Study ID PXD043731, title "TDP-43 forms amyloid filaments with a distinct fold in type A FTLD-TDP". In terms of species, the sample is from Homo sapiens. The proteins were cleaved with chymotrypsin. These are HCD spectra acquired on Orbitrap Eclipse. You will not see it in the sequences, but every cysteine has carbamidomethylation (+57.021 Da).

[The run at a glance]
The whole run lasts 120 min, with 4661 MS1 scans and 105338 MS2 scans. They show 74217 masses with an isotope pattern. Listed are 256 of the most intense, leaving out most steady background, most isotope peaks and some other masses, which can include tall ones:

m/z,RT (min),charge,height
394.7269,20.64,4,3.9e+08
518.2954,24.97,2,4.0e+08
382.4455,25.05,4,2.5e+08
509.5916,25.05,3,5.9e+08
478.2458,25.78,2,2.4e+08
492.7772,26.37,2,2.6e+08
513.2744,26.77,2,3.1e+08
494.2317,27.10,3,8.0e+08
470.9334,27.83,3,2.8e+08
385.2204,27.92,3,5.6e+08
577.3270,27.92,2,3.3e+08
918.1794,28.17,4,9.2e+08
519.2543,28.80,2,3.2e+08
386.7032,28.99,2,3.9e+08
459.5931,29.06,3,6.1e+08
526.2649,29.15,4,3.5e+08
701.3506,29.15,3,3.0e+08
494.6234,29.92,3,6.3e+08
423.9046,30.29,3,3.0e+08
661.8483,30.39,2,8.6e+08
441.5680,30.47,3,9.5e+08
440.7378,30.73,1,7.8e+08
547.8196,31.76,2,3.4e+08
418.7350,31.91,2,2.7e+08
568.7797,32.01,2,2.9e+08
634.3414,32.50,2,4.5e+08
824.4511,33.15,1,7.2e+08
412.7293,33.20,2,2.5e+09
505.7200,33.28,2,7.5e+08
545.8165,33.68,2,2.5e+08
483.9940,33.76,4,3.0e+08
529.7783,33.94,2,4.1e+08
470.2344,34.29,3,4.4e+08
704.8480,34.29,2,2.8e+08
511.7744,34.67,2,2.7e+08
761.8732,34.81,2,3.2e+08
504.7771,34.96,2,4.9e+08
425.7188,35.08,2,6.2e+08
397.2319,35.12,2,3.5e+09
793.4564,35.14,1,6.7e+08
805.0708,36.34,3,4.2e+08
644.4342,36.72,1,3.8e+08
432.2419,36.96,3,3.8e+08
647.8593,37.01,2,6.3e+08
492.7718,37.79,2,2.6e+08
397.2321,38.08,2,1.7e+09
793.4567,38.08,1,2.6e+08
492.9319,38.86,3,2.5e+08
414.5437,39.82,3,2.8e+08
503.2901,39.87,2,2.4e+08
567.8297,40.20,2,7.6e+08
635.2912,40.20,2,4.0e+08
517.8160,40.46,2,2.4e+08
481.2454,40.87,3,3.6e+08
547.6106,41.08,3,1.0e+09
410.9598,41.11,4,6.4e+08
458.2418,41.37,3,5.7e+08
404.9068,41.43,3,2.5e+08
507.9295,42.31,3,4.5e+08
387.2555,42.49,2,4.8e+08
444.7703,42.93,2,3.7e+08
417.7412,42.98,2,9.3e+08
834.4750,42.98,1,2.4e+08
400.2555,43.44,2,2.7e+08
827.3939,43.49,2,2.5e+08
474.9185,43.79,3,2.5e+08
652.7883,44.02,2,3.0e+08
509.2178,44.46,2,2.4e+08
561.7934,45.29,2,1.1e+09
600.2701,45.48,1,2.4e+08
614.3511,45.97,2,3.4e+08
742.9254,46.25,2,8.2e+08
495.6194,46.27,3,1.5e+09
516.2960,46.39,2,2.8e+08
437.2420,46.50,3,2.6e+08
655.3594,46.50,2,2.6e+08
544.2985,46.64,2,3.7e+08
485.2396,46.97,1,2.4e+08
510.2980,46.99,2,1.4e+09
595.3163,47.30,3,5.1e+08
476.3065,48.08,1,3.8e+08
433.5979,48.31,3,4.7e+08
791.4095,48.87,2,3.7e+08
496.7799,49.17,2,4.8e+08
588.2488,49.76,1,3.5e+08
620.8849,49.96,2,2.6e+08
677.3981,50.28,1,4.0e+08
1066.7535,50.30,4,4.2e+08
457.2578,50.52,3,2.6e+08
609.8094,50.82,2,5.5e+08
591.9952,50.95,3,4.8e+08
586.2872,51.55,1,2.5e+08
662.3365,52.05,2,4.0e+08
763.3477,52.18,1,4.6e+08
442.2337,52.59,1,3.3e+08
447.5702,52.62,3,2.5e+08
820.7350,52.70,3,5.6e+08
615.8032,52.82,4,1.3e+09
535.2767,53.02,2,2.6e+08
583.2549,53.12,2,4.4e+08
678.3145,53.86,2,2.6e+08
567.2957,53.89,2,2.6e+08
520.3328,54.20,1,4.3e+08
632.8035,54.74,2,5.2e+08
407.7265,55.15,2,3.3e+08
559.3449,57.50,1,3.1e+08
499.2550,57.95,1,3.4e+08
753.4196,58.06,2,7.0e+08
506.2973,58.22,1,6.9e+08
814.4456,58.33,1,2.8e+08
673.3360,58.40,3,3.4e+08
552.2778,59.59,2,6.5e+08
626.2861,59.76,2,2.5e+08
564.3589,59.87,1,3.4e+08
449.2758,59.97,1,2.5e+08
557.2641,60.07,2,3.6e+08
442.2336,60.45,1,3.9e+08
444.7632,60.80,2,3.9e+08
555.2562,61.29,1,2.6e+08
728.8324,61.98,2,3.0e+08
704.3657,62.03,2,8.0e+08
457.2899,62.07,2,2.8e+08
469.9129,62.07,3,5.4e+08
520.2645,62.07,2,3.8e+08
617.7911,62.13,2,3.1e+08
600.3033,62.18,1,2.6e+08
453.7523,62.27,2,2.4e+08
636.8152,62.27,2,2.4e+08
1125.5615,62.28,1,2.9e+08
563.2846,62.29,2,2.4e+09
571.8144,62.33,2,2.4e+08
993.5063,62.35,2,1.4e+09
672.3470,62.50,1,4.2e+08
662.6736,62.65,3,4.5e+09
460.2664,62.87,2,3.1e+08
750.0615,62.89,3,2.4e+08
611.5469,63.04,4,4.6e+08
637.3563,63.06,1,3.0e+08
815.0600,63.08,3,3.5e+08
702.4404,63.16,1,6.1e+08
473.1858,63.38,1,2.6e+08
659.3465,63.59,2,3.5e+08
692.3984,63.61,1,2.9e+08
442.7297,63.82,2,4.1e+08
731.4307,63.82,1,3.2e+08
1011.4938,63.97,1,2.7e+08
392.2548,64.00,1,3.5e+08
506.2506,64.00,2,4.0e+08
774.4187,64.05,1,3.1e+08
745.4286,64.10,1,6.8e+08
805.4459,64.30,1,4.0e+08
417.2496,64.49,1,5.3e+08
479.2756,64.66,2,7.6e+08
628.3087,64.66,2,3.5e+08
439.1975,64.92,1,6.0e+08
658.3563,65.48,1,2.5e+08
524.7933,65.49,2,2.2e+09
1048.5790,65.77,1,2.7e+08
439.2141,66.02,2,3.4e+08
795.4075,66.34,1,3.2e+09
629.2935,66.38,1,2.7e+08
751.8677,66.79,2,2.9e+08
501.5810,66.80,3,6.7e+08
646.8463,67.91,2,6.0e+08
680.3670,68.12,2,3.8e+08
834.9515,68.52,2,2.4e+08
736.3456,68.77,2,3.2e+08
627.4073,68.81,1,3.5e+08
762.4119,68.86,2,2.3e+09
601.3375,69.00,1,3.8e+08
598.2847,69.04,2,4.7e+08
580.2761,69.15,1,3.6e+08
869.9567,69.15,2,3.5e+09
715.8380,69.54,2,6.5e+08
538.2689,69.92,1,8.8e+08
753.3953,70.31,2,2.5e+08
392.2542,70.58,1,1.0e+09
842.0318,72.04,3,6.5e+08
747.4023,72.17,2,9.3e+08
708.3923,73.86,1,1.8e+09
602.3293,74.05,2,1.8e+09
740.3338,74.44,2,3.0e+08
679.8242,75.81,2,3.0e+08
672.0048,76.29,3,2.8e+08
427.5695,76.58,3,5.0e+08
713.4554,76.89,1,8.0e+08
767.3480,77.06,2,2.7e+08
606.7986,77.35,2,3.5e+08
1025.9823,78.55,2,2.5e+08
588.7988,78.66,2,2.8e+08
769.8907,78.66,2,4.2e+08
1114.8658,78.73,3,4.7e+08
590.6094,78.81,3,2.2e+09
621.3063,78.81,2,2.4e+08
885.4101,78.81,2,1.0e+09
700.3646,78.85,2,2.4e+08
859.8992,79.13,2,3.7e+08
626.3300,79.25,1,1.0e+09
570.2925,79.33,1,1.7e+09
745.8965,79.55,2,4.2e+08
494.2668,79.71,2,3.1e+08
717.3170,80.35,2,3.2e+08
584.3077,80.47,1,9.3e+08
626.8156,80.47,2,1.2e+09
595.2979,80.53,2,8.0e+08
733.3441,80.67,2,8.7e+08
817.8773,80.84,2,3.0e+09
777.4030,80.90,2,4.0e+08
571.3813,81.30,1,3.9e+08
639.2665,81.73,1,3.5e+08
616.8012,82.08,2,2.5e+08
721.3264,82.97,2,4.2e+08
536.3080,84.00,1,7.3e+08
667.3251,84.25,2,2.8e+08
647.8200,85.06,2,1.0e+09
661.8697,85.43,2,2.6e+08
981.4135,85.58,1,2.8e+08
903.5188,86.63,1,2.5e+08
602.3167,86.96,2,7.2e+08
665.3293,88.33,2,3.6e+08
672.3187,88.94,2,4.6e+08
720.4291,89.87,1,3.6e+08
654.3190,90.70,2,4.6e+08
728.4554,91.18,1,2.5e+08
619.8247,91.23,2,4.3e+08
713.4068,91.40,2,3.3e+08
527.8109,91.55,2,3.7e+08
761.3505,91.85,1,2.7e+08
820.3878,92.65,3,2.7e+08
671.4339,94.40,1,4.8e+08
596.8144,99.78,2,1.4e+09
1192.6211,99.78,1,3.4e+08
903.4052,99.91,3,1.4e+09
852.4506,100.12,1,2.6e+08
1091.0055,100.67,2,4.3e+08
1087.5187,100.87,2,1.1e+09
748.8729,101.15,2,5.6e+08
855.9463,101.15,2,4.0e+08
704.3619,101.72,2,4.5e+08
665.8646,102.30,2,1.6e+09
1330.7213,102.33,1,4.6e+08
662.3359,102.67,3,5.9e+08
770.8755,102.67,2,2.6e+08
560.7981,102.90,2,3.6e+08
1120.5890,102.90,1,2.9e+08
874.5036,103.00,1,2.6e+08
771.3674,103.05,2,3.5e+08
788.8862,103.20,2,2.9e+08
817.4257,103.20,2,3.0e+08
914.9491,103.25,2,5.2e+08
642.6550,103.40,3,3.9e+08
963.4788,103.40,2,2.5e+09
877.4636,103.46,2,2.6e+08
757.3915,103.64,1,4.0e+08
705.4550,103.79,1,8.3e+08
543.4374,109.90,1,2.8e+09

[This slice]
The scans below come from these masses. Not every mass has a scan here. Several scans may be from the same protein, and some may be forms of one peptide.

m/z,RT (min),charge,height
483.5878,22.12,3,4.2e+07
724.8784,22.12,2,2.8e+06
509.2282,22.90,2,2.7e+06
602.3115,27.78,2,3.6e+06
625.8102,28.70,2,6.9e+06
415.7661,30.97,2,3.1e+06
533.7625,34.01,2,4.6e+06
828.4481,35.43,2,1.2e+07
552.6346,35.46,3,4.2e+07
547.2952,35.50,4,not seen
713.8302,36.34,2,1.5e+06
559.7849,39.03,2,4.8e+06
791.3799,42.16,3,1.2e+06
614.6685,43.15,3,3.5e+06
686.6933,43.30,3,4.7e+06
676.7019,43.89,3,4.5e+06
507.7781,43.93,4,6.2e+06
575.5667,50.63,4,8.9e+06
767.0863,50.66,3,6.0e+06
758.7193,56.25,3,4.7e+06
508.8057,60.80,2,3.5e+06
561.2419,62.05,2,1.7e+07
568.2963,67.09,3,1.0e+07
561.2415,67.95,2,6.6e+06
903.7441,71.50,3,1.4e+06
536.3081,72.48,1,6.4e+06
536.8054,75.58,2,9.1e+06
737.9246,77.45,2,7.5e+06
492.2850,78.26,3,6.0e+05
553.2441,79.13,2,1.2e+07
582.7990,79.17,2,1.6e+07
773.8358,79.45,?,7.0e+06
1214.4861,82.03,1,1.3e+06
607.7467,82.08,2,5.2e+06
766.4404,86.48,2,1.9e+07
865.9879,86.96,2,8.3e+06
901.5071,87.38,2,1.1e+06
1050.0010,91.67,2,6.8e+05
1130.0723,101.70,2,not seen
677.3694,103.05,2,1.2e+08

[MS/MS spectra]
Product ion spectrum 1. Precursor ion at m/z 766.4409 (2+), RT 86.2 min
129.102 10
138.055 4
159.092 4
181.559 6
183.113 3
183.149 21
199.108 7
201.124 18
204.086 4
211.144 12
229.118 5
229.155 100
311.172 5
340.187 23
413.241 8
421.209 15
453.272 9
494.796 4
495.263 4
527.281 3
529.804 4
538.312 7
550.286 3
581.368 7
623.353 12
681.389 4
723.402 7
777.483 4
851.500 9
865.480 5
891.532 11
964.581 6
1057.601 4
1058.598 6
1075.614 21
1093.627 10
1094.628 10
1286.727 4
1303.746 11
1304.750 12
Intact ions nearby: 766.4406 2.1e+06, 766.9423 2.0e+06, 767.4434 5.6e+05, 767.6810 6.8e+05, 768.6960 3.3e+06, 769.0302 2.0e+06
Assigned peaks: 229.155 = y(2) | 340.187 = int. PIE | 1075.614 = y(10)-H2O | 201.124 = a(2) | 1304.750 = b(12) isotope | 211.144 = y(2)-H2O | 1303.746 = b(12) | 1094.628 = y(10) isotope | 1093.627 = y(10) | 453.272 = int. PIEI | 851.500 = y(8) | 413.241 = y(4) | 538.312 = y(10)-H2O²⁺ | 723.402 = y(7) | 581.368 = int. PIEIK | 964.581 = y(9) | 311.172 = int. PVN | 229.118 = b(2) | 681.389 = b(6) | 1286.727 = y(12)-NH3 | 494.796 = b(9)-NH3²⁺ | 527.281 = y(5) | 550.286 = b(5)-H2O
Sequence: EVPIEIKPVNPSPL
P(correct): 99%
Protein: Acyl-coenzyme A thioesterase 8 (ACOT8, O14734)

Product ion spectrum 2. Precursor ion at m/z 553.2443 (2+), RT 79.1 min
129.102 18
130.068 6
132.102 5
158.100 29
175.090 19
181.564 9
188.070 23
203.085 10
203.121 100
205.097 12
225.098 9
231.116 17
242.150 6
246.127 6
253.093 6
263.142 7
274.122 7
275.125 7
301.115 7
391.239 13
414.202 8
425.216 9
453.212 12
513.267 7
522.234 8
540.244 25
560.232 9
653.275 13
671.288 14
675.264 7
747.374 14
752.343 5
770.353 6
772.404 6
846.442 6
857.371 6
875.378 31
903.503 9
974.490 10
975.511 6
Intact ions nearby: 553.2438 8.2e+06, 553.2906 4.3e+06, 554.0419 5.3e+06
Assigned peaks: 203.121 = a(2) | 875.378 = y(7) | 231.116 = b(2) | 205.097 = y(1) | 453.212 = int. SLDH | 560.232 = y(4) | 675.264 = y(5) | 857.371 = y(7)-H2O | 770.353 = b(7) | 752.343 = b(7)-H2O
Sequence: MVSLDHSMW
P(correct): 99%
Protein: Acyl-coenzyme A thioesterase 8 (ACOT8, O14734)

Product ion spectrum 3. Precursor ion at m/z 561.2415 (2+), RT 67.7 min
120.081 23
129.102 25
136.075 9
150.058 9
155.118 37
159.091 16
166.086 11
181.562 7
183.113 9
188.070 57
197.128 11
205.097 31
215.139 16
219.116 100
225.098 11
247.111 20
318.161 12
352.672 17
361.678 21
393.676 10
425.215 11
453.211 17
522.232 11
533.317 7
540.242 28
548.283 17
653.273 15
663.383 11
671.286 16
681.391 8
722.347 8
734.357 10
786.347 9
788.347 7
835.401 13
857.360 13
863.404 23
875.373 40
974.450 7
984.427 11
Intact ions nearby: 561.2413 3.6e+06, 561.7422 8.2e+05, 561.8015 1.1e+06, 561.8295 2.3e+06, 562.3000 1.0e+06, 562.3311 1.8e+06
Compared with scan 2, this peptide measures about 15.99 Da heavier. The peaks in common include that scan's y(1) and y(7). Shifted by that mass: that scan's b(2) to 247.111, b(7) to 786.347.
Assigned peaks: 219.116 = a(2) | 875.373 = y(7) | 205.097 = y(1) | 247.111 = b(2) | 453.211 = int. SLDH | 159.091 = imm(W) | 857.360 = y(7)-H2O | 393.676 = b(7)²⁺ | 786.347 = b(7) | 183.113 = b(2)-CH4SO | 722.347 = b(7)-CH4SO | 788.347 = y(6) | 974.450 = y(8)
Sequence: M[+15.9949]VSLDHSMW
P(correct): 99%
Protein: Acyl-coenzyme A thioesterase 8 (ACOT8, O14734)

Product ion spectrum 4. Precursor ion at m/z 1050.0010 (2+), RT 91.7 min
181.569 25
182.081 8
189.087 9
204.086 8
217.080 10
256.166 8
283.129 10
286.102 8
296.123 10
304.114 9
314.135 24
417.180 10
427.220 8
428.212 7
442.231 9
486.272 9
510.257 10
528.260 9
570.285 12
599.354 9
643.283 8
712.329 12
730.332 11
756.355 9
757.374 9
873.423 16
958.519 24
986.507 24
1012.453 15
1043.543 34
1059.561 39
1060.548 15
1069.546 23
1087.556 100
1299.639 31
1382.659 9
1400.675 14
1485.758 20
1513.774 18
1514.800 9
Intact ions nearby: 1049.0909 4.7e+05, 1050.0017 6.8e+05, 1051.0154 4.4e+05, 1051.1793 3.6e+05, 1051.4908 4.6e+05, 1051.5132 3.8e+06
Assigned peaks: 1087.556 = b(9) | 1059.561 = a(9) | 1299.639 = b(11) | 986.507 = b(8) | 958.519 = a(8) | 314.135 = int. TPD | 1069.546 = b(9)-H2O | 1513.774 = b(13) | 873.423 = b(7) | 1012.453 = y(9) | 1400.675 = b(12) | 217.080 = int. DT | 283.129 = y(2) | 296.123 = int. TPD-H2O | 1382.659 = b(12)-H2O | 189.087 = int. TS | 599.354 = b(5) | 304.114 = int. TSD | 486.272 = b(4) | 757.374 = b(13)²⁺ | 286.102 = int. TSD-H2O | 182.081 = y(1) | 427.220 = int. LTPD
Sequence: SRLEICNLTPDTLTSDTY
P(correct): 99%
Protein: Calpain-2 catalytic subunit (CAPN2, P17655)

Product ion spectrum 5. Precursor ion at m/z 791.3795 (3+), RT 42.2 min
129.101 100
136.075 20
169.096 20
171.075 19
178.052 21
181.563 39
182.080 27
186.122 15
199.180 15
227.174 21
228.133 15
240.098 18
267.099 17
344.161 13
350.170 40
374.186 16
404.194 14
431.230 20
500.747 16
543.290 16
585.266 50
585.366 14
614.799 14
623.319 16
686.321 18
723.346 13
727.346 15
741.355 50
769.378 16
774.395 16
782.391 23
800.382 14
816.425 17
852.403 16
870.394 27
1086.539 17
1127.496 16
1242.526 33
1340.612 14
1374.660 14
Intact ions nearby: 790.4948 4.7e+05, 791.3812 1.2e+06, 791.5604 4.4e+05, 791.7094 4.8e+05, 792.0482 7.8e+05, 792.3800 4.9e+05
Assigned peaks: 585.266 = y(5) | 741.355 = y(7) | 1242.526 = y(11) | 182.080 = y(1) | 870.394 = y(8) | 136.075 = imm(Y) | 686.321 = b(6)-NH3 | 816.425 = b(7) | 1127.496 = y(10) | 374.186 = b(3) | 623.319 = b(11)²⁺ | 500.747 = b(9)-NH3²⁺ | 228.133 = int. NL | 404.194 = int. KSGM | 1374.660 = b(12) | 614.799 = b(11)-NH3²⁺ | 723.346 = y(7)-H2O
Sequence: KMNKSNLNSLDEQEGVKSGMY
P(correct): 90%
Protein: Gamma-glutamylcyclotransferase (GGCT, O75223)

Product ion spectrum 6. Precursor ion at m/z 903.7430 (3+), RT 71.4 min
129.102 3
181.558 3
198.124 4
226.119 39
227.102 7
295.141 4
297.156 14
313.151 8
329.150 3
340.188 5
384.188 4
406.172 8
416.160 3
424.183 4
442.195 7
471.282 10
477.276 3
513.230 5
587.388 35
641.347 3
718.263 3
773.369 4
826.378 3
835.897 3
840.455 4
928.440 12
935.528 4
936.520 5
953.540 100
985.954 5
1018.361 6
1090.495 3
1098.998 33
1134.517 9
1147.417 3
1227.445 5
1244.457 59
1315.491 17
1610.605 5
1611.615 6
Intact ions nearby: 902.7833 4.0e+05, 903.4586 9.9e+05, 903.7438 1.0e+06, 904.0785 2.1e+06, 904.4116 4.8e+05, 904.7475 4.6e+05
Assigned peaks: 953.540 = y(9) | 226.119 = int. PQ | 587.388 = y(5) | 1098.998 = y(21)²⁺ | 297.156 = int. PQA | 928.440 = y(18)²⁺ | 1134.517 = y(22)²⁺ | 313.151 = int. SPQ | 227.102 = int. PE | 442.195 = b(4) | 936.520 = y(9)-NH3 | 985.954 = y(19)²⁺ | 513.230 = b(5) | 295.141 = int. SPQ-H2O | 935.528 = y(9)-H2O | 384.188 = int. SPQA | 198.124 = int. PQ-CO | 424.183 = b(4)-H2O | 477.276 = y(9)²⁺ | 641.347 = y(12)²⁺ | 1090.495 = y(21)-NH3²⁺ | 835.897 = y(16)²⁺
Sequence: [+42.0106]-SSPQAPEDGQGCGDRGDPPGDLRSVL
P(correct): 90%
Protein: Acyl-coenzyme A thioesterase 8 (ACOT8, O14734)

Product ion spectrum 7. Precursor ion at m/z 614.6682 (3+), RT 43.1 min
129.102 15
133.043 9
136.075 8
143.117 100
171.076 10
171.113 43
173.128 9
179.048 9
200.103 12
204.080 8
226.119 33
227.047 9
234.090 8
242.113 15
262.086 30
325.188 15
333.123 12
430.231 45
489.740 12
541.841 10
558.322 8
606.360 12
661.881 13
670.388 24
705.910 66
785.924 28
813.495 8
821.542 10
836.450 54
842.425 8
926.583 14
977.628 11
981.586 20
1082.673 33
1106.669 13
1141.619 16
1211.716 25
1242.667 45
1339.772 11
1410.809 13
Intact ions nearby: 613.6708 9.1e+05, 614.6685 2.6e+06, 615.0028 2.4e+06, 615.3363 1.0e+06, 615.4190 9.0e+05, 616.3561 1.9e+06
Assigned peaks: 143.117 = a(2) | 705.910 = y(13)²⁺ | 836.450 = y(15)²⁺ | 430.231 = y(4) | 171.113 = b(2) | 226.119 = int. PQ | 1082.673 = y(10) | 262.086 = int. TC | 785.924 = y(14)²⁺ | 1211.716 = y(11) | 670.388 = y(12)²⁺ | 325.188 = int. PQV | 926.583 = y(8) | 661.881 = y(12)-NH3²⁺ | 1410.809 = y(13) | 333.123 = int. TCA | 606.360 = y(11)²⁺ | 200.103 = int. AQ | 1339.772 = y(12) | 541.841 = y(10)²⁺ | 133.043 = imm(C(cam)) | 558.322 = y(5) | 234.090 = int. TC-CO | 813.495 = y(7)
Sequence: AVTCAQEGVIRVKPQVS
P(correct): 99%
Protein: Acyl-coenzyme A thioesterase 8 (ACOT8, O14734)

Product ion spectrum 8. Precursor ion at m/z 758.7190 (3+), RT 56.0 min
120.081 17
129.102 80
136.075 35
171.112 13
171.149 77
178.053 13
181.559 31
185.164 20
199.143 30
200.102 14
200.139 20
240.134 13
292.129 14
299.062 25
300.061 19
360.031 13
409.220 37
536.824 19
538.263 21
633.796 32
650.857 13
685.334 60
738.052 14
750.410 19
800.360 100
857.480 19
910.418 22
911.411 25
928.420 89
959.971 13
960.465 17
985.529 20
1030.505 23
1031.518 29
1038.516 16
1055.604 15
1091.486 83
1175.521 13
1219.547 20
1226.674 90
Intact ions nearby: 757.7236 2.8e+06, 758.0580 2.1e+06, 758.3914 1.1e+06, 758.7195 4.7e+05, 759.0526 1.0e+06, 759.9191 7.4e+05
Assigned peaks: 800.360 = y(6) | 928.420 = y(7) | 1091.486 = y(8) | 171.149 = a(2) | 685.334 = y(5) | 409.220 = y(3) | 136.075 = imm(Y) | 199.143 = b(2) | 910.418 = y(7)-H2O | 538.263 = y(4) | 200.139 = int. AK | 1219.547 = y(9) | 120.081 = imm(F) | 960.465 = b(17)-NH3²⁺ | 1038.516 = y(17)²⁺ | 1055.604 = b(10) | 292.129 = int. QY | 171.112 = int. VA | 959.971 = b(17)-H2O²⁺
Sequence: VVAKKSLAEEQYQDFEARY
P(correct): 90%
Protein: Probable phospholipid-transporting ATPase IIA (ATP9A, O75110)

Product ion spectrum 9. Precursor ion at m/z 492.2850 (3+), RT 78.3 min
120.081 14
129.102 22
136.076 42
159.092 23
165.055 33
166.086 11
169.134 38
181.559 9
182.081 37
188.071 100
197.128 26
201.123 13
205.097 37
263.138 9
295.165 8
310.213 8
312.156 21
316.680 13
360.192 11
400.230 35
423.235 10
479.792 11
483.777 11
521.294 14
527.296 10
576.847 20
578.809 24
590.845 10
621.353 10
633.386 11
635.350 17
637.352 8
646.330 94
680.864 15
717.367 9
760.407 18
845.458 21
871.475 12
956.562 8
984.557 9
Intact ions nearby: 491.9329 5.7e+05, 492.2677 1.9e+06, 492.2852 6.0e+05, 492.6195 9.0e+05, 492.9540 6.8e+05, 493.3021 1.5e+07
Assigned peaks: 646.330 = b(6) | 136.076 = imm(Y) | 182.081 = y(1) | 120.081 = imm(F) | 871.475 = b(8) | 483.777 = b(9)-H2O²⁺ | 590.845 = b(11)²⁺ | 984.557 = b(9) | 295.165 = y(2) | 310.213 = int. LPV | 956.562 = a(9)
Sequence: FVRAGDPKLPVLY
P(correct): 90%
Protein: Acyl-coenzyme A thioesterase 8 (ACOT8, O14734)

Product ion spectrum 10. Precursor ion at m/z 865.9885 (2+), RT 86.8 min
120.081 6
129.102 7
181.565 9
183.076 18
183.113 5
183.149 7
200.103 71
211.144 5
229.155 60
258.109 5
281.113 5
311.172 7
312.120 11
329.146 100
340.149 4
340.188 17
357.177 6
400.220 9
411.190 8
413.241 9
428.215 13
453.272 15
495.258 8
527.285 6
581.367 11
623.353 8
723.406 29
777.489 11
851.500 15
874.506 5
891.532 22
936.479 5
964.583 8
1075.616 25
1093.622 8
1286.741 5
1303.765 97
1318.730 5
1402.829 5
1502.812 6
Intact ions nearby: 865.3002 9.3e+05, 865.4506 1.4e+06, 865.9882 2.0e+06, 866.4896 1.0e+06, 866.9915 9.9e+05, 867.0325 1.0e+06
Compared with scan 1, this peptide measures about 199.10 Da heavier. The peaks in common include that scan's y(2), y(4), y(5), y(7), y(8), y(9) and y(10). Shifted by that mass: that scan's b(2) to 428.215 (b(4) here), b(12) to 1502.812 (b(14) here).
Assigned peaks: 329.146 = b(3) | 1303.765 = y(12) | 200.103 = b(2) | 229.155 = y(2) | 723.406 = y(7) | 1075.616 = y(10)-H2O | 183.076 = b(2)-NH3 | 340.188 = int. PIE | 851.500 = y(8) | 453.272 = int. PIEI | 428.215 = b(4) | 581.367 = int. PIEIK | 312.120 = b(3)-NH3 | 413.241 = y(4) | 400.220 = a(4) | 964.583 = y(9) | 495.258 = int. PVNPS | 411.190 = b(4)-NH3 | 1093.622 = y(10) | 311.172 = int. PVN | 527.285 = y(5) | 357.177 = int. QEV | 1502.812 = b(14) | 211.144 = y(2)-H2O | 1286.741 = y(12)-NH3 | 1402.829 = y(13) | 258.109 = int. QE | 1318.730 = b(12)
Sequence: AQEVPIEIKPVNPSPL
P(correct): 99%
Protein: Acyl-coenzyme A thioesterase 8 (ACOT8, O14734)

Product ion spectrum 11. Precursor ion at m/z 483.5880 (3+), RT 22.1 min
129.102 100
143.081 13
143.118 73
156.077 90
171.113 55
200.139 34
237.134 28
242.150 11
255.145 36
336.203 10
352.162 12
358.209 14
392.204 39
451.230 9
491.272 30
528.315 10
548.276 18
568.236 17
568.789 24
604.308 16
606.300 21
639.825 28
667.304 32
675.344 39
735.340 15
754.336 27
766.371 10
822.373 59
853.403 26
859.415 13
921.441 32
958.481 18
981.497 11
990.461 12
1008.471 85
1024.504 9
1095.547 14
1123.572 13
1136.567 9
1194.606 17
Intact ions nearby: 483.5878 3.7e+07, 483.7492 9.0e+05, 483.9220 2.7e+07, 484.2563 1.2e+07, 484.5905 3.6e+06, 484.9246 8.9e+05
Assigned peaks: 156.077 = y(1) | 1008.471 = y(9) | 143.118 = a(2) | 822.373 = y(7) | 171.113 = b(2) | 675.344 = y(13)²⁺ | 392.204 = y(3) | 255.145 = y(2) | 200.139 = int. AK | 921.441 = y(8) | 491.272 = y(4) | 639.825 = y(12)²⁺ | 237.134 = y(2)-H2O | 568.789 = y(10)²⁺ | 606.300 = y(5) | 958.481 = b(10) | 1194.606 = b(12) | 604.308 = y(11)²⁺ | 735.340 = y(6) | 358.209 = int. AAKS | 143.081 = int. AA | 352.162 = int. DVH | 990.461 = y(9)-H2O | 242.150 = b(3) | 528.315 = b(6) | 336.203 = int. VHV | 451.230 = int. DVHV | 1136.567 = y(10)
Sequence: VAAAKSVSEDVHVH
P(correct): 99%
Protein: Acyl-coenzyme A thioesterase 8 (ACOT8, O14734)

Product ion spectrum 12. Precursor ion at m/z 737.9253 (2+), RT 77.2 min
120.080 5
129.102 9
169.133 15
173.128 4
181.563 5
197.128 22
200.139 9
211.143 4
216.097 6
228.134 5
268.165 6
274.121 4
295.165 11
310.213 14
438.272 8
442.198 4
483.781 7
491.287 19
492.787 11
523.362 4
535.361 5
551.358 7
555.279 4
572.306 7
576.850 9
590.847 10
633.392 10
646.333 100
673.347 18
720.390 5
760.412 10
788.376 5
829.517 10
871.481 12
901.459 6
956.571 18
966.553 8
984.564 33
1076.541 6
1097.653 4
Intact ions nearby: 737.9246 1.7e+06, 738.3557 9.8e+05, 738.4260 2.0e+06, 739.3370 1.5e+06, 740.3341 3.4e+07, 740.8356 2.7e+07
The same neutral mass as scan 9, in a different charge state. Recurring here: scan 9's b(6), b(8), b(9), b(11)²⁺ and y(2).
Assigned peaks: 646.333 = b(6) | 984.564 = b(9) | 197.128 = int. PV | 491.287 = y(4) | 956.571 = a(9) | 169.133 = int. PV-CO | 310.213 = int. LPV | 871.481 = b(8) | 295.165 = y(2) | 492.787 = b(9)²⁺ | 829.517 = y(7) | 590.847 = b(11)²⁺ | 966.553 = b(9)-H2O | 483.781 = b(9)-H2O²⁺ | 535.361 = int. PKLPV | 120.080 = imm(F) | 211.143 = int. LP
Sequence: FVRAGDPKLPVLY
P(correct): 90%
Protein: Acyl-coenzyme A thioesterase 8 (ACOT8, O14734)

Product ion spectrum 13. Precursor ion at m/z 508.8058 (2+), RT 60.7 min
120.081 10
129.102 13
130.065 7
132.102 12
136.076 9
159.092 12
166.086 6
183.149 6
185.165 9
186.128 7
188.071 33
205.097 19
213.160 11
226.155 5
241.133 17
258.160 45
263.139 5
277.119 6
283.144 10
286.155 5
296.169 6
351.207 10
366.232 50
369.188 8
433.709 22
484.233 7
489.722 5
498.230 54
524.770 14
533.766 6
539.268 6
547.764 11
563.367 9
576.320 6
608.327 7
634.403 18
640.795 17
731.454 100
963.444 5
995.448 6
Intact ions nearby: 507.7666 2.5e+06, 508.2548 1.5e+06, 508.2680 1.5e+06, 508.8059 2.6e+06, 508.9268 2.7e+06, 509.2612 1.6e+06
Assigned peaks: 731.454 = y(6) | 366.232 = y(6)²⁺ | 258.160 = a(2) | 634.403 = y(5) | 159.092 = imm(W) | 120.081 = imm(F) | 563.367 = y(4) | 166.086 = y(1) | 286.155 = b(2)
Sequence: WVPAKRLF
P(correct): 99%
Protein: Acyl-coenzyme A thioesterase 8 (ACOT8, O14734)

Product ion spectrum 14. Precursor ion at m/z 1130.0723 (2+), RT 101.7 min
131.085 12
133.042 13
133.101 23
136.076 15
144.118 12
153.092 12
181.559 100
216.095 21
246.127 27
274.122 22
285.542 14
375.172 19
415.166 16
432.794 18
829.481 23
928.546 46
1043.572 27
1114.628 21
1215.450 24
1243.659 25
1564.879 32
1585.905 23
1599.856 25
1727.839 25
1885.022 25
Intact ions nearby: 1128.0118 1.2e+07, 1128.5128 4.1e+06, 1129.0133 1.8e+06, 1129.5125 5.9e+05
Assigned peaks: 928.546 = y(8) | 246.127 = a(2) | 1043.572 = y(9) | 829.481 = y(7) | 274.122 = b(2) | 1114.628 = y(10) | 375.172 = b(3) | 133.042 = a(1)
Sequence: CLTGVEDQLQADVRPTLETL at M+1
P(correct): 90%
Protein: Probable phospholipid-transporting ATPase IIA (ATP9A, O75110)

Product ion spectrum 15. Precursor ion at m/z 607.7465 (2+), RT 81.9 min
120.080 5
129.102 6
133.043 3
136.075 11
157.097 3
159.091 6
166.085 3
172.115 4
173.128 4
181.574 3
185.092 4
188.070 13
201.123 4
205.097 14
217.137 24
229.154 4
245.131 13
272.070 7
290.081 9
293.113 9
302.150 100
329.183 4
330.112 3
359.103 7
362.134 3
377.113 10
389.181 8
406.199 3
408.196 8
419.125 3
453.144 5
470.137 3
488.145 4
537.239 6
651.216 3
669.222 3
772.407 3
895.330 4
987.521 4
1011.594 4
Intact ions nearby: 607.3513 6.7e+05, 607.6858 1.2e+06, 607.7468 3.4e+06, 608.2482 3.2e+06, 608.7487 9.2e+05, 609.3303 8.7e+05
Assigned peaks: 302.150 = y(2) | 217.137 = a(2) | 205.097 = y(1) | 245.131 = b(2) | 136.075 = imm(Y) | 377.113 = int. CES | 290.081 = int. EC | 293.113 = int. YE | 408.196 = b(3) | 389.181 = y(3) | 272.070 = int. EC-H2O | 359.103 = int. CES-H2O | 159.091 = imm(W) | 537.239 = b(4) | 453.144 = int. YEC | 185.092 = int. SP | 895.330 = b(7)-H2O | 133.043 = imm(C(cam)) | 157.097 = int. SP-CO | 419.125 = int. ECE | 406.199 = int. LYE
Sequence: MLYECESPW
P(correct): 99%
Protein: Acyl-coenzyme A thioesterase 8 (ACOT8, O14734)

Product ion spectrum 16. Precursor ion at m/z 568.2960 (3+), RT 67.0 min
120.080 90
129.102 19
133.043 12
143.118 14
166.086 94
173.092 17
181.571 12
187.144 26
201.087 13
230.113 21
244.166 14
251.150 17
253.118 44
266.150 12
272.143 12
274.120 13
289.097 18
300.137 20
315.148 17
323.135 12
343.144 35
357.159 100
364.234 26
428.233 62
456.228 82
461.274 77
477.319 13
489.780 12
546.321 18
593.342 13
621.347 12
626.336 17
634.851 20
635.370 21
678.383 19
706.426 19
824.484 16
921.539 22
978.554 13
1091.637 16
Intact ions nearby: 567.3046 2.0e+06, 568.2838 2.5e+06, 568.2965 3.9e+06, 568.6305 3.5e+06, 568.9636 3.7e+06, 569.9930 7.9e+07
Assigned peaks: 166.086 = y(1) | 120.080 = imm(F) | 253.118 = y(2) | 546.321 = b(10)²⁺ | 626.336 = b(11)²⁺ | 1091.637 = b(10) | 143.118 = a(2) | 978.554 = b(9) | 621.347 = b(6) | 489.780 = b(9)²⁺ | 133.043 = imm(C(cam))
Sequence: AVQHGKPIFICQASF
P(correct): 90%
Protein: Acyl-coenzyme A thioesterase 8 (ACOT8, O14734)

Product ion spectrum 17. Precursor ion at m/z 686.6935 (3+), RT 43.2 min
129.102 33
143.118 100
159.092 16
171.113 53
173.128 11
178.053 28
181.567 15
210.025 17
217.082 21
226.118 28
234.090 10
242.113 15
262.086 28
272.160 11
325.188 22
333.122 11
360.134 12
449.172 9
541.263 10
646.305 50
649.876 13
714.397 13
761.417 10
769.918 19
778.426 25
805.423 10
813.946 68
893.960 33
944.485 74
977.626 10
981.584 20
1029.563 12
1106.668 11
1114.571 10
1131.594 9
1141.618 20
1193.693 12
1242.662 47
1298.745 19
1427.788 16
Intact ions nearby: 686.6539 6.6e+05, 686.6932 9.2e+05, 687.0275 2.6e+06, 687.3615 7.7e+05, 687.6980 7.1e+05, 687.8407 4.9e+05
Against scan 7, this peptide measures about 216.08 Da heavier. The peaks in common include that scan's b(2). Moved by the same mass, divided by the ion's charge: scan 7's y(4) to 646.305 (y(6) here), y(7) to 1029.563 (y(9) here), y(10) to 1298.745 (y(12) here), y(10)²⁺ to 649.876 (y(12)²⁺ here), y(11) to 1427.788 (y(13) here).
Assigned peaks: 143.118 = a(2) | 944.485 = y(17)²⁺ | 813.946 = y(15)²⁺ | 171.113 = b(2) | 646.305 = y(6) | 893.960 = y(16)²⁺ | 226.118 = int. PQ | 262.086 = int. TC | 778.426 = y(14)²⁺ | 325.188 = int. PQV | 217.082 = y(2)-H2O | 769.918 = y(14)-NH3²⁺ | 1298.745 = y(12) | 1427.788 = y(13) | 649.876 = y(12)²⁺ | 714.397 = y(13)²⁺ | 1029.563 = y(9) | 360.134 = int. CAQ | 333.122 = int. TCA | 272.160 = b(3) | 234.090 = int. TC-CO | 541.263 = int. PQVSE
Sequence: AVTCAQEGVIRVKPQVSES
P(correct): 90%
Protein: Acyl-coenzyme A thioesterase 8 (ACOT8, O14734)

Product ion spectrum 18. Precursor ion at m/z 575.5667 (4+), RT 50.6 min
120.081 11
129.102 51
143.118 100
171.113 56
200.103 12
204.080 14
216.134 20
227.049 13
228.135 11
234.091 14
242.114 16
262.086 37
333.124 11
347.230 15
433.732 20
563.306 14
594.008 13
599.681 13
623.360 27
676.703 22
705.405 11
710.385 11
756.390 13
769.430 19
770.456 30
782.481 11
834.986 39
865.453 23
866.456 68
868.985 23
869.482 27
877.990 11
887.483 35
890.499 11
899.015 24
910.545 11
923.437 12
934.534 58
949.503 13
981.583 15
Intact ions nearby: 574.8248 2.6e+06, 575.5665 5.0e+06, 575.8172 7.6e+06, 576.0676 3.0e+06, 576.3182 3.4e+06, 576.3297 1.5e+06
Compared with scan 17, the neutral mass is about 241.18 Da heavier. The peaks in common include that scan's b(2). Moved by the same mass, divided by the ion's charge: that scan's y(6) to 887.483 (y(8) here), y(13)²⁺ to 834.986 (y(15)²⁺ here), y(14)²⁺ to 899.015 (y(16)²⁺ here), y(15)²⁺ to 934.534 (y(17)²⁺ here).
Assigned peaks: 143.118 = a(2) | 934.534 = y(17)²⁺ | 171.113 = b(2) | 834.986 = y(15)²⁺ | 262.086 = int. TC | 887.483 = y(8) | 623.360 = y(17)³⁺ | 869.482 = b(16)²⁺ isotope | 899.015 = y(16)²⁺ | 868.985 = b(16)²⁺ | 676.703 = y(18)³⁺ | 216.134 = int. SK | 347.230 = y(3) | 234.091 = int. TC-CO | 563.306 = y(5) | 599.681 = y(16)³⁺ | 200.103 = int. AQ | 890.499 = y(16)-NH3²⁺ | 710.385 = y(19)³⁺ | 228.135 = int. QV | 333.124 = int. TCA
Sequence: AVTCAQEGVIRVKPQVSESKL
P(correct): 90%
Protein: Acyl-coenzyme A thioesterase 8 (ACOT8, O14734)

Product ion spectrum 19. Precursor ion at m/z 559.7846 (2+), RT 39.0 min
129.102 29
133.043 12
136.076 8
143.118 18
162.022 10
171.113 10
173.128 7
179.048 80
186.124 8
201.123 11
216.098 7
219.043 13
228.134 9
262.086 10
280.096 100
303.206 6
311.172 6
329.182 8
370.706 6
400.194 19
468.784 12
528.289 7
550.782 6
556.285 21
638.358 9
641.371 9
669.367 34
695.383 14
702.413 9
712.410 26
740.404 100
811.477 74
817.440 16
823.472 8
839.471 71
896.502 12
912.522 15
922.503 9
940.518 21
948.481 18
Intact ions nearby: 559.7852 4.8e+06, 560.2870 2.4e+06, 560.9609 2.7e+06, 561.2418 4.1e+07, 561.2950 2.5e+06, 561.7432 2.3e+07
Assigned peaks: 740.404 = b(7) | 280.096 = y(2) | 179.048 = y(1) | 811.477 = a(8) | 839.471 = b(8) | 669.367 = b(6) | 712.410 = a(7) | 556.285 = b(5) | 940.518 = b(9) | 400.194 = b(3) | 143.118 = int. AV-CO | 912.522 = a(9) | 133.043 = imm(C(cam)) | 201.123 = int. VT | 262.086 = y(2)-H2O | 171.113 = int. AV | 922.503 = b(9)-H2O | 641.371 = a(6) | 528.289 = a(5) | 173.128 = int. VT-CO | 370.706 = b(7)²⁺ | 550.782 = precursor-H2O²⁺
Sequence: RQDGVLAVTC
P(correct): 99%
Protein: Acyl-coenzyme A thioesterase 8 (ACOT8, O14734)

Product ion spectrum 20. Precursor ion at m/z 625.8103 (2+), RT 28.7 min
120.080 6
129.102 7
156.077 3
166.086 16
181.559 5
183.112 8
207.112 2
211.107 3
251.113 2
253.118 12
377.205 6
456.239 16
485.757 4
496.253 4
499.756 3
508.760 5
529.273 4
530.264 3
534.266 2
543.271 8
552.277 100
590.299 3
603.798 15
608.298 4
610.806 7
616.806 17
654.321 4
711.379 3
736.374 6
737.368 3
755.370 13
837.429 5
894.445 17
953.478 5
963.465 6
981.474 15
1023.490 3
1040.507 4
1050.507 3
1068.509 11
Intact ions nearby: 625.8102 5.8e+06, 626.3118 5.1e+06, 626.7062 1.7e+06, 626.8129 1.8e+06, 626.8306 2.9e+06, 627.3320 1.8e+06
Assigned peaks: 894.445 = b(8)-NH3 | 616.806 = precursor-H2O²⁺ | 456.239 = b(8)²⁺ | 166.086 = y(1) | 981.474 = b(9)-NH3 | 755.370 = y(7) | 253.118 = y(2) | 1068.509 = b(10)-NH3 | 183.112 = a(2) | 543.271 = b(10)²⁺ | 736.374 = b(6)-NH3 | 120.080 = imm(F) | 377.205 = b(6)²⁺ | 837.429 = b(7)-NH3 | 654.321 = y(6) | 496.253 = b(4) | 1040.507 = y(9) | 1023.490 = y(9)-NH3 | 211.107 = b(2) | 737.368 = y(7)-H2O | 499.756 = b(9)²⁺ | 534.266 = b(10)-H2O²⁺
Sequence: [-17.0265]-QVERTRTGSSF
P(correct): 99%
Protein: Acyl-coenzyme A thioesterase 8 (ACOT8, O14734)

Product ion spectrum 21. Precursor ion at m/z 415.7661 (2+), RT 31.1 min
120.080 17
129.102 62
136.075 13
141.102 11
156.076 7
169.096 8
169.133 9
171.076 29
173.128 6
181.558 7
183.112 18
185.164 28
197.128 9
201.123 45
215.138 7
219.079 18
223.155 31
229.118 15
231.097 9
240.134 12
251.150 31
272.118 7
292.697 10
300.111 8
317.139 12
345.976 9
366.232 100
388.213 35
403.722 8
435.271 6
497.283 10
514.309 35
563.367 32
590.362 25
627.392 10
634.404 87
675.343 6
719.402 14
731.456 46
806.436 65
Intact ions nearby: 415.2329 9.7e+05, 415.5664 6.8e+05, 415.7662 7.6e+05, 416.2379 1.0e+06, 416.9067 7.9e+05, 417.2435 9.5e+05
Against scan 13, the neutral mass is about 186.08 Da lighter. The peaks in common include scan 13's y(4), y(5), y(6) and y(6)²⁺.
Assigned peaks: 366.232 = y(6)²⁺ | 634.404 = y(5) | 731.456 = y(6) | 563.367 = y(4) | 120.080 = imm(F) | 169.133 = a(2) | 197.128 = b(2) | 435.271 = y(3)
Sequence: VPAKRLF
P(correct): 85%
Protein: Acyl-coenzyme A thioesterase 8 (ACOT8, O14734)

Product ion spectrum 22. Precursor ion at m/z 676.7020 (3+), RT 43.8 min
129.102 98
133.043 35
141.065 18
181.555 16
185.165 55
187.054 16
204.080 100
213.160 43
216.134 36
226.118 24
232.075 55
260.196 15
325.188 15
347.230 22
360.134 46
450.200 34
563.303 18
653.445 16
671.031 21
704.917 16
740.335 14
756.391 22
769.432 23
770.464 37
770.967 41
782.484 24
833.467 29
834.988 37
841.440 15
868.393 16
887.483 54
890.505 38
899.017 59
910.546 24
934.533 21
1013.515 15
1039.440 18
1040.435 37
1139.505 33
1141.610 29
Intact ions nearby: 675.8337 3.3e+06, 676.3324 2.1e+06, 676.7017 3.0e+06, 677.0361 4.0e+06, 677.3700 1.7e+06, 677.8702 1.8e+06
Relative to scan 18, this peptide measures about 271.15 Da lighter. Shared peaks include scan 18's y(3), y(5), y(8), y(15)²⁺, y(16)²⁺ and y(17)²⁺.
Assigned peaks: 204.080 = a(2) | 899.017 = y(16)²⁺ | 185.165 = int. VI-CO | 232.075 = b(2) | 887.483 = y(8) | 360.134 = b(3) | 213.160 = int. VI | 770.967 = y(14)²⁺ isotope | 890.505 = y(16)-NH3²⁺ | 770.464 = y(14)²⁺ | 834.988 = y(15)²⁺ | 216.134 = int. SK | 133.043 = a(1) | 1141.610 = b(10) | 226.118 = int. PQ | 347.230 = y(3) | 671.031 = precursor-NH3³⁺ | 934.533 = y(17)²⁺ | 563.303 = y(5) | 260.196 = y(2) | 325.188 = int. PQV | 841.440 = b(15)²⁺ | 1013.515 = b(9) | 740.335 = b(7)-H2O
Sequence: CAQEGVIRVKPQVSESKL
P(correct): 99%
Protein: Acyl-coenzyme A thioesterase 8 (ACOT8, O14734)

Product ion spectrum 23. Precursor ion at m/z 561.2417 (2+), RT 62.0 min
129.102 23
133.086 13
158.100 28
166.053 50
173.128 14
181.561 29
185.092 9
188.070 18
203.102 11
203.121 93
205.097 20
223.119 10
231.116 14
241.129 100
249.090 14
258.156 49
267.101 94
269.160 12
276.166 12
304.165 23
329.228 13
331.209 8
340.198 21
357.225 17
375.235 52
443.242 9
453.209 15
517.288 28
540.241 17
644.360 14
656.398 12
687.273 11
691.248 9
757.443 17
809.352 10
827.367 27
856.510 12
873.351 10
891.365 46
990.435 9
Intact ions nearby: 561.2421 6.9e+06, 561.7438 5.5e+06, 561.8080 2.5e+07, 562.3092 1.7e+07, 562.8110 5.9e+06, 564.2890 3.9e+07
Relative to scan 2, the neutral mass is about 15.99 Da heavier. Recurring here: scan 2's b(2) and y(1). Shifted by that mass: scan 2's y(5) to 691.248, y(7) to 891.365.
Assigned peaks: 203.121 = a(2) | 891.365 = y(7) | 827.367 = y(7)-CH4SO | 205.097 = y(1) | 453.209 = int. SLDH | 231.116 = b(2) | 873.351 = y(7)-H2O | 691.248 = y(5) | 990.435 = y(8)
Sequence: MVSLDHSM[+15.9949]W
P(correct): 99%
Protein: Acyl-coenzyme A thioesterase 8 (ACOT8, O14734)

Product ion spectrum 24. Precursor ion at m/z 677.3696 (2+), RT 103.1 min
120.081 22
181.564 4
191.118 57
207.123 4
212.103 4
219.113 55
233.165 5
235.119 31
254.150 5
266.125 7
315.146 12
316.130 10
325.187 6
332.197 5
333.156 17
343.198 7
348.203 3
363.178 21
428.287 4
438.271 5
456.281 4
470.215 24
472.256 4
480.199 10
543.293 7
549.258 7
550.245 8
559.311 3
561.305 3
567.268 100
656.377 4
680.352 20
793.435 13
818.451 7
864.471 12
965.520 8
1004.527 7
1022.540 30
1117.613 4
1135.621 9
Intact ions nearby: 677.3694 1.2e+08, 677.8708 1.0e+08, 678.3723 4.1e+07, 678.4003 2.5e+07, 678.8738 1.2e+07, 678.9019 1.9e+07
Assigned peaks: 567.268 = y(4) | 191.118 = a(2) | 219.113 = b(2) | 235.119 = int. PH | 1022.540 = y(9) | 470.215 = y(3) | 120.081 = imm(F) | 363.178 = int. PHQ | 680.352 = y(5) | 333.156 = y(2) | 793.435 = y(6) | 864.471 = y(7) | 315.146 = y(2)-H2O | 316.130 = y(2)-NH3 | 1135.621 = y(10) | 965.520 = y(8) | 550.245 = y(4)-NH3 | 549.258 = y(4)-H2O | 1004.527 = y(9)-H2O | 343.198 = int. LGTA | 266.125 = int. HQ | 543.293 = b(6)-H2O | 332.197 = b(3) | 656.377 = b(7)-H2O | 1117.613 = y(10)-H2O | 207.123 = int. PH-CO | 472.256 = b(5)-H2O | 561.305 = b(6) | 559.311 = y(10)-H2O²⁺ | 348.203 = int. LPH
Sequence: AFLGTALLPHQW
P(correct): 99%
Protein: Acyl-coenzyme A thioesterase 8 (ACOT8, O14734)

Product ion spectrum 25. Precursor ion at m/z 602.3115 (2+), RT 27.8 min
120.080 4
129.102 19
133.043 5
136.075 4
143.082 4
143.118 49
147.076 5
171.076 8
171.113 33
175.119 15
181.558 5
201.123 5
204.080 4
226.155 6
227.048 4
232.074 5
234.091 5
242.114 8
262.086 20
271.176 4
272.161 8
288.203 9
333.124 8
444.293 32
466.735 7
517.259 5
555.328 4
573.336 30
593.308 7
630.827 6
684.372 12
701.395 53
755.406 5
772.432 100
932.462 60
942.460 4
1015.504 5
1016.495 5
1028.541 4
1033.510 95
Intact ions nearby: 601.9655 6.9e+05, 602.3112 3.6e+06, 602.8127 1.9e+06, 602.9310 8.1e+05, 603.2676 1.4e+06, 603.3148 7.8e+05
Compared with scan 7, the neutral mass is about 638.37 Da lighter. Recurring here: that scan's b(2). Moved by the same mass: scan 7's y(7) to 175.119 (y(1) here), y(8) to 288.203 (y(2) here), y(10) to 444.293 (y(4) here), y(11) to 573.336 (y(5) here), y(12) to 701.395 (y(6) here).
Assigned peaks: 772.432 = y(7) | 1033.510 = y(9) | 932.462 = y(8) | 701.395 = y(6) | 143.118 = a(2) | 171.113 = b(2) | 444.293 = y(4) | 573.336 = y(5) | 262.086 = int. TC | 175.119 = y(1) | 684.372 = y(6)-NH3 | 288.203 = y(2) | 333.124 = int. TCA | 272.161 = b(3) | 466.735 = y(8)²⁺ | 593.308 = precursor-H2O²⁺ | 755.406 = y(7)-NH3 | 517.259 = y(9)²⁺ | 234.091 = int. TC-CO | 133.043 = imm(C(cam)) | 232.074 = int. CA | 201.123 = int. VT | 1015.504 = y(9)-H2O | 555.328 = y(5)-H2O | 204.080 = int. CA-CO | 271.176 = y(2)-NH3
Sequence: AVTCAQEGVIR
P(correct): 99%
Protein: Acyl-coenzyme A thioesterase 8 (ACOT8, O14734)

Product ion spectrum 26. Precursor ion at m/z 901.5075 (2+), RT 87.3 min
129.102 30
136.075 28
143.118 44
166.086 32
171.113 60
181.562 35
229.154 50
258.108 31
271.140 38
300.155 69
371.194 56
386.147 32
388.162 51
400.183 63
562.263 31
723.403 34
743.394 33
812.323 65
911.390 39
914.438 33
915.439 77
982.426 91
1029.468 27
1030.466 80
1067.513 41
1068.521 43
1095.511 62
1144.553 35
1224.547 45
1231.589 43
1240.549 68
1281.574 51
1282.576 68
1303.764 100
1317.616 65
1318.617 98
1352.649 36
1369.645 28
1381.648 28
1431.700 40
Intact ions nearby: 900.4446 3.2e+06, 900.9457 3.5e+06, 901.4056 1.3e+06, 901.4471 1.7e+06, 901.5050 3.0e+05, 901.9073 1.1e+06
Against scan 10, the neutral mass is about 71.04 Da heavier. Recurring here: scan 10's y(2), y(7) and y(12). Shifted by that mass: scan 10's b(2) to 271.140 (b(3) here), b(3) to 400.183 (b(4) here).
Assigned peaks: 1303.764 = y(12) | 400.183 = b(4) | 229.154 = y(2) | 271.140 = b(3) | 723.403 = y(7)
Sequence: AAQEVPIEIKPVNPSPL
P(correct): 90%
Protein: Acyl-coenzyme A thioesterase 8 (ACOT8, O14734)

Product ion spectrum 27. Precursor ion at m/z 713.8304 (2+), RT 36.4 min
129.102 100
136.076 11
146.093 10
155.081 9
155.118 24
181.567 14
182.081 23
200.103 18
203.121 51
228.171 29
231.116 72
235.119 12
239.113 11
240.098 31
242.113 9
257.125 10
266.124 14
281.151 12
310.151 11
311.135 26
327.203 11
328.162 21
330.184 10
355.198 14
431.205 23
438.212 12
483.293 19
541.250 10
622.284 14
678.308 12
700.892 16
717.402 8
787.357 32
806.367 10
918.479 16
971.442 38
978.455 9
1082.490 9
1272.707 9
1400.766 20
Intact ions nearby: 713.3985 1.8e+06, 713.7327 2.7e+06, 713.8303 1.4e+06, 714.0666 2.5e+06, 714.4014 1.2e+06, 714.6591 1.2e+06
Assigned peaks: 971.442 = y(8) | 787.357 = y(6) | 240.098 = b(2)-NH3 | 311.135 = b(3)-NH3 | 431.205 = y(3) | 328.162 = b(3) | 678.308 = int. PSPMQH | 438.212 = b(4)-H2O | 310.151 = b(3)-H2O | 239.113 = b(2)-H2O | 257.125 = b(2) | 541.250 = y(9)-H2O²⁺ | 978.455 = b(9)-H2O
Sequence: QQAQPSPMQHQF
P(correct): 90%
Protein: Acyl-coenzyme A thioesterase 8 (ACOT8, O14734)

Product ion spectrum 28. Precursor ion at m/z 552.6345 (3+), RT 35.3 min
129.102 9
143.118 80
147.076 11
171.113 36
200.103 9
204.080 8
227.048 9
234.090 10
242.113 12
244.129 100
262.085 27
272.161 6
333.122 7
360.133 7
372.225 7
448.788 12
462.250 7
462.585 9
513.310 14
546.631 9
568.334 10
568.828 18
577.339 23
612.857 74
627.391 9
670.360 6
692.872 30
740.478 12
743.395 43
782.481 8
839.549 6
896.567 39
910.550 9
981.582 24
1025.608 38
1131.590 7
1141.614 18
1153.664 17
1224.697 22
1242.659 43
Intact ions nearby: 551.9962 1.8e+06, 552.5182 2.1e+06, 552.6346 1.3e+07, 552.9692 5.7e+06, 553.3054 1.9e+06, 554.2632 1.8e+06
Compared with scan 7, this peptide measures about 186.10 Da lighter. Shared peaks include scan 7's b(2). Moved by the same mass: that scan's y(4) to 244.129 (y(2) here), y(5) to 372.225 (y(3) here), y(7) to 627.391 (y(5) here), y(8) to 740.478 (y(6) here), y(10) to 896.567 (y(8) here).
Assigned peaks: 244.129 = y(2) | 143.118 = a(2) | 612.857 = y(11)²⁺ | 743.395 = y(13)²⁺ | 896.567 = y(8) | 1025.608 = y(9) | 171.113 = b(2) | 692.872 = y(12)²⁺ | 262.085 = int. TC | 577.339 = y(10)²⁺ | 1224.697 = y(11) | 568.828 = y(10)-NH3²⁺ | 1153.664 = y(10) | 513.310 = y(9)²⁺ | 740.478 = y(6) | 448.788 = y(8)²⁺ | 147.076 = y(1) | 568.334 = y(10)-H2O²⁺ | 234.090 = int. TC-CO | 627.391 = y(5) | 462.585 = y(12)³⁺ isotope | 546.631 = precursor-H2O³⁺ | 200.103 = int. AQ | 462.250 = y(12)³⁺ | 360.133 = int. CAQ | 372.225 = y(3) | 333.122 = int. TCA | 272.161 = b(3) | 839.549 = y(7)
Sequence: AVTCAQEGVIRVKPQ
P(correct): 99%
Protein: Acyl-coenzyme A thioesterase 8 (ACOT8, O14734)

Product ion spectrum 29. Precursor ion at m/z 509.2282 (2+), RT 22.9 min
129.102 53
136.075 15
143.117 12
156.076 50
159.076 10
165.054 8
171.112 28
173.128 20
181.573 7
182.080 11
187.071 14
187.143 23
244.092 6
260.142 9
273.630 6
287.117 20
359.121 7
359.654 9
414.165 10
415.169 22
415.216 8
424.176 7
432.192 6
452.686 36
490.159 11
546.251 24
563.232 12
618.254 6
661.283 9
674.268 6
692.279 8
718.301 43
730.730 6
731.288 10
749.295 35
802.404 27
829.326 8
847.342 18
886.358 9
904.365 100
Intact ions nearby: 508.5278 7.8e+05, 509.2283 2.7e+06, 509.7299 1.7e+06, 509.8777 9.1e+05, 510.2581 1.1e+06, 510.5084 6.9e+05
Assigned peaks: 904.365 = y(8) | 156.076 = y(1) | 718.301 = y(6) | 452.686 = y(8)²⁺ | 171.112 = b(2) | 546.251 = y(4) | 415.169 = y(7)-H2O²⁺ | 287.117 = y(2) | 847.342 = y(7) | 187.071 = int. GE | 143.117 = a(2) | 159.076 = int. GE-CO | 260.142 = int. MK | 359.654 = y(6)²⁺ | 661.283 = y(5) | 886.358 = y(8)-H2O | 415.216 = y(3) | 829.326 = y(7)-H2O | 424.176 = y(7)²⁺ | 359.121 = int. GEGD | 432.192 = int. GDMK | 273.630 = y(4)²⁺ | 244.092 = int. GEG
Sequence: IGEGDMKMH
P(correct): 99%
Protein: Acyl-coenzyme A thioesterase 8 (ACOT8, O14734)

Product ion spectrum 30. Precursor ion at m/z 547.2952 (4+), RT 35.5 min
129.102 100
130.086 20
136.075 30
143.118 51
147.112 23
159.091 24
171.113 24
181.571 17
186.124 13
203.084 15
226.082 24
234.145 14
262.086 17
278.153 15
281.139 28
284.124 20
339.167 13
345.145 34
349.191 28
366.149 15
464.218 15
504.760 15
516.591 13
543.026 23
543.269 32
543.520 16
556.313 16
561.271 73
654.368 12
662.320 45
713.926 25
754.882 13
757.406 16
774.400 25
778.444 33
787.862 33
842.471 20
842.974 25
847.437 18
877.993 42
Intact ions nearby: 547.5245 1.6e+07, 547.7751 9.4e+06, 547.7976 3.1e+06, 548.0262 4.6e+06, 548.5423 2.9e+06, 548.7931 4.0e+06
Relative to scan 18, the neutral mass is about 113.09 Da lighter. The peaks in common include scan 18's b(2). Shifted by that mass, divided by the ion's charge: scan 18's y(3) to 234.145 (y(2) here), y(8) to 774.400 (y(7) here), y(15)²⁺ to 778.444 (y(14)²⁺ here), y(16)²⁺ to 842.471 (y(15)²⁺ here), y(17)²⁺ to 877.993 (y(16)²⁺ here).
Assigned peaks: 129.102 = y(1)-H2O | 143.118 = a(2) | 877.993 = y(16)²⁺ | 778.444 = y(14)²⁺ | 713.926 = y(13)²⁺ | 774.400 = y(7) | 842.974 = y(15)²⁺ isotope | 171.113 = b(2) | 147.112 = y(1) | 842.471 = y(15)²⁺ | 130.086 = y(1)-NH3 | 234.145 = y(2)
Sequence: AVTCAQEGVIRVKPQVSESK
P(correct): 90%
Protein: Acyl-coenzyme A thioesterase 8 (ACOT8, O14734)

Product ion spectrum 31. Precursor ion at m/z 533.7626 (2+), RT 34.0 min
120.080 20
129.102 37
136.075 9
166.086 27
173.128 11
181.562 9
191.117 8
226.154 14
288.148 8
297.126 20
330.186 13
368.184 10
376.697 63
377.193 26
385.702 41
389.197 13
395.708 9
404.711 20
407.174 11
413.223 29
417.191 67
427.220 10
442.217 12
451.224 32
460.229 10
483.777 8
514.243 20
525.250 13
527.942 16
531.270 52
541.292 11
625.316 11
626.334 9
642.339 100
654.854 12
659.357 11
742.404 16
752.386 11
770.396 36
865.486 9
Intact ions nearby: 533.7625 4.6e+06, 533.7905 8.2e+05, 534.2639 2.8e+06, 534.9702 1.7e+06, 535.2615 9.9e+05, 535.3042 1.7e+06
Assigned peaks: 642.339 = b(5) | 417.191 = b(3) | 376.697 = b(6)-H2O²⁺ | 385.702 = b(6)²⁺ | 770.396 = b(6) | 451.224 = b(7)²⁺ | 166.086 = y(1) | 120.080 = imm(F) | 297.126 = y(2) | 514.243 = b(4) | 742.404 = a(6) | 226.154 = int. PK | 389.197 = a(3) | 525.250 = precursor-NH3²⁺ | 442.217 = b(7)-H2O²⁺ | 625.316 = b(5)-NH3 | 752.386 = b(6)-H2O | 407.174 = y(3)-H2O | 288.148 = b(2)
Sequence: RMEPKQMF
P(correct): 99%
Protein: Acyl-coenzyme A thioesterase 8 (ACOT8, O14734)

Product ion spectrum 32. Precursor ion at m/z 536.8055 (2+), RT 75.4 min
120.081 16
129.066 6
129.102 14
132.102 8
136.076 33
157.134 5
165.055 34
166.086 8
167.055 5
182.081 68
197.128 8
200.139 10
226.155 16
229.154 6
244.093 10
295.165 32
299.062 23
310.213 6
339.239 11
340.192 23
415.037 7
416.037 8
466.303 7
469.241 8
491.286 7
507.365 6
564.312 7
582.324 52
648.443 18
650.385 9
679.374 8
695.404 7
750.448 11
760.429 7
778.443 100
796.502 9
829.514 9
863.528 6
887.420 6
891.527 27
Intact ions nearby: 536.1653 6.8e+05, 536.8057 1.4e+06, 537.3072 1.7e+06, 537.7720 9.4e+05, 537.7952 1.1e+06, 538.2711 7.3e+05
Against scan 9, the neutral mass is about 402.24 Da lighter. Shared peaks include that scan's y(1) and y(2). Shifted by that mass: that scan's b(6) to 244.093 (b(3) here), b(8) to 469.241 (b(5) here), b(9) to 582.324 (b(6) here).
Assigned peaks: 778.443 = b(8) | 182.081 = y(1) | 582.324 = b(6) | 136.076 = imm(Y) | 295.165 = y(2) | 891.527 = b(9) | 340.192 = b(7)²⁺ | 648.443 = int. PKLPVL | 226.155 = int. PK | 750.448 = a(8) | 339.239 = int. PKL | 244.093 = b(3) | 829.514 = y(7) | 469.241 = b(5) | 679.374 = b(7) | 197.128 = int. PV | 760.429 = b(8)-H2O | 564.312 = b(6)-H2O | 491.286 = y(4) | 863.528 = a(9) | 129.066 = b(2) | 310.213 = int. LPV
Sequence: AGDPKLPVLY
P(correct): 99%
Protein: Acyl-coenzyme A thioesterase 8 (ACOT8, O14734)

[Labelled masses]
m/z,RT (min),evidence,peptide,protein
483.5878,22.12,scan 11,VAAAKSVSEDVHVH,ACOT8
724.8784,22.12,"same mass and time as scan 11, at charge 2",VAAAKSVSEDVHVH,ACOT8
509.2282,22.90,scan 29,IGEGDMKMH,ACOT8
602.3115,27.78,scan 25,AVTCAQEGVIR,ACOT8
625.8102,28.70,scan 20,[-17.0265]-QVERTRTGSSF,ACOT8
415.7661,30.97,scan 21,VPAKRLF,ACOT8
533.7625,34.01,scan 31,RMEPKQMF,ACOT8
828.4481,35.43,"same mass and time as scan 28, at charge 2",AVTCAQEGVIRVKPQ,ACOT8
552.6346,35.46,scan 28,AVTCAQEGVIRVKPQ,ACOT8
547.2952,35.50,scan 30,AVTCAQEGVIRVKPQVSESK,ACOT8
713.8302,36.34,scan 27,QQAQPSPMQHQF,ACOT8
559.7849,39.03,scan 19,RQDGVLAVTC,ACOT8
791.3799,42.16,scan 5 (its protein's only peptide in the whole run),KMNKSNLNSLDEQEGVKSGMY,GGCT (rests on one peptide)
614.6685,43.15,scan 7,AVTCAQEGVIRVKPQVS,ACOT8
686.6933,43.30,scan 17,AVTCAQEGVIRVKPQVSES,ACOT8
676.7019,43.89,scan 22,CAQEGVIRVKPQVSESKL,ACOT8
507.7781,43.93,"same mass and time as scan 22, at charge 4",CAQEGVIRVKPQVSESKL,ACOT8
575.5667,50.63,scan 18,AVTCAQEGVIRVKPQVSESKL,ACOT8
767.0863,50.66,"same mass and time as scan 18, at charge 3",AVTCAQEGVIRVKPQVSESKL,ACOT8
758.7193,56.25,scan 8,VVAKKSLAEEQYQDFEARY,ATP9A
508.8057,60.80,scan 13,WVPAKRLF,ACOT8
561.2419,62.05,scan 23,MVSLDHSM[+15.9949]W,ACOT8
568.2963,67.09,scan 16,AVQHGKPIFICQASF,ACOT8
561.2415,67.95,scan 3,M[+15.9949]VSLDHSMW,ACOT8
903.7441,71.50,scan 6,[+42.0106]-SSPQAPEDGQGCGDRGDPPGDLRSVL,ACOT8
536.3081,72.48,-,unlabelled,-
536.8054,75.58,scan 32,AGDPKLPVLY,ACOT8
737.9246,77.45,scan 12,FVRAGDPKLPVLY,ACOT8
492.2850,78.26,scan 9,FVRAGDPKLPVLY,ACOT8
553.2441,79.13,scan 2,MVSLDHSMW,ACOT8
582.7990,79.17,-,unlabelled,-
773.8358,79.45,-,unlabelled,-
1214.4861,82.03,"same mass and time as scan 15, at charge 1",MLYECESPW,ACOT8
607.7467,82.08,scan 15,MLYECESPW,ACOT8
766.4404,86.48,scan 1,EVPIEIKPVNPSPL,ACOT8
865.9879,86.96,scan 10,AQEVPIEIKPVNPSPL,ACOT8
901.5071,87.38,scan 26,AAQEVPIEIKPVNPSPL,ACOT8
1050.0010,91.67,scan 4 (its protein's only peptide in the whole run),SRLEICNLTPDTLTSDTY,CAPN2 (rests on one peptide)
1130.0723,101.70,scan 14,CLTGVEDQLQADVRPTLETL at M+1,ATP9A
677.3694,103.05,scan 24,AFLGTALLPHQW,ACOT8

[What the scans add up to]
- Scans 1, 2, 3, 6, 7, 9, 10, 11, 12, 13, 15, 16, 17, 18, 19, 20, 21, 22, 23, 24, 25, 26, 27, 28, 29, 30, 31 and 32: 25 peptides of Acyl-coenzyme A thioesterase 8 (ACOT8, O14734). These scans cover residues 2-27, 48-55, 65-78, 84-107, 114-140, 179-195, 200-207, 215-223, 234-245, 252-260, 271-279 and 293-319 of its 319 residues.
- Scans 8 and 14: 2 peptides of Probable phospholipid-transporting ATPase IIA (ATP9A, O75110). These scans cover residues 600-618 and 647-666 of its 1047 residues.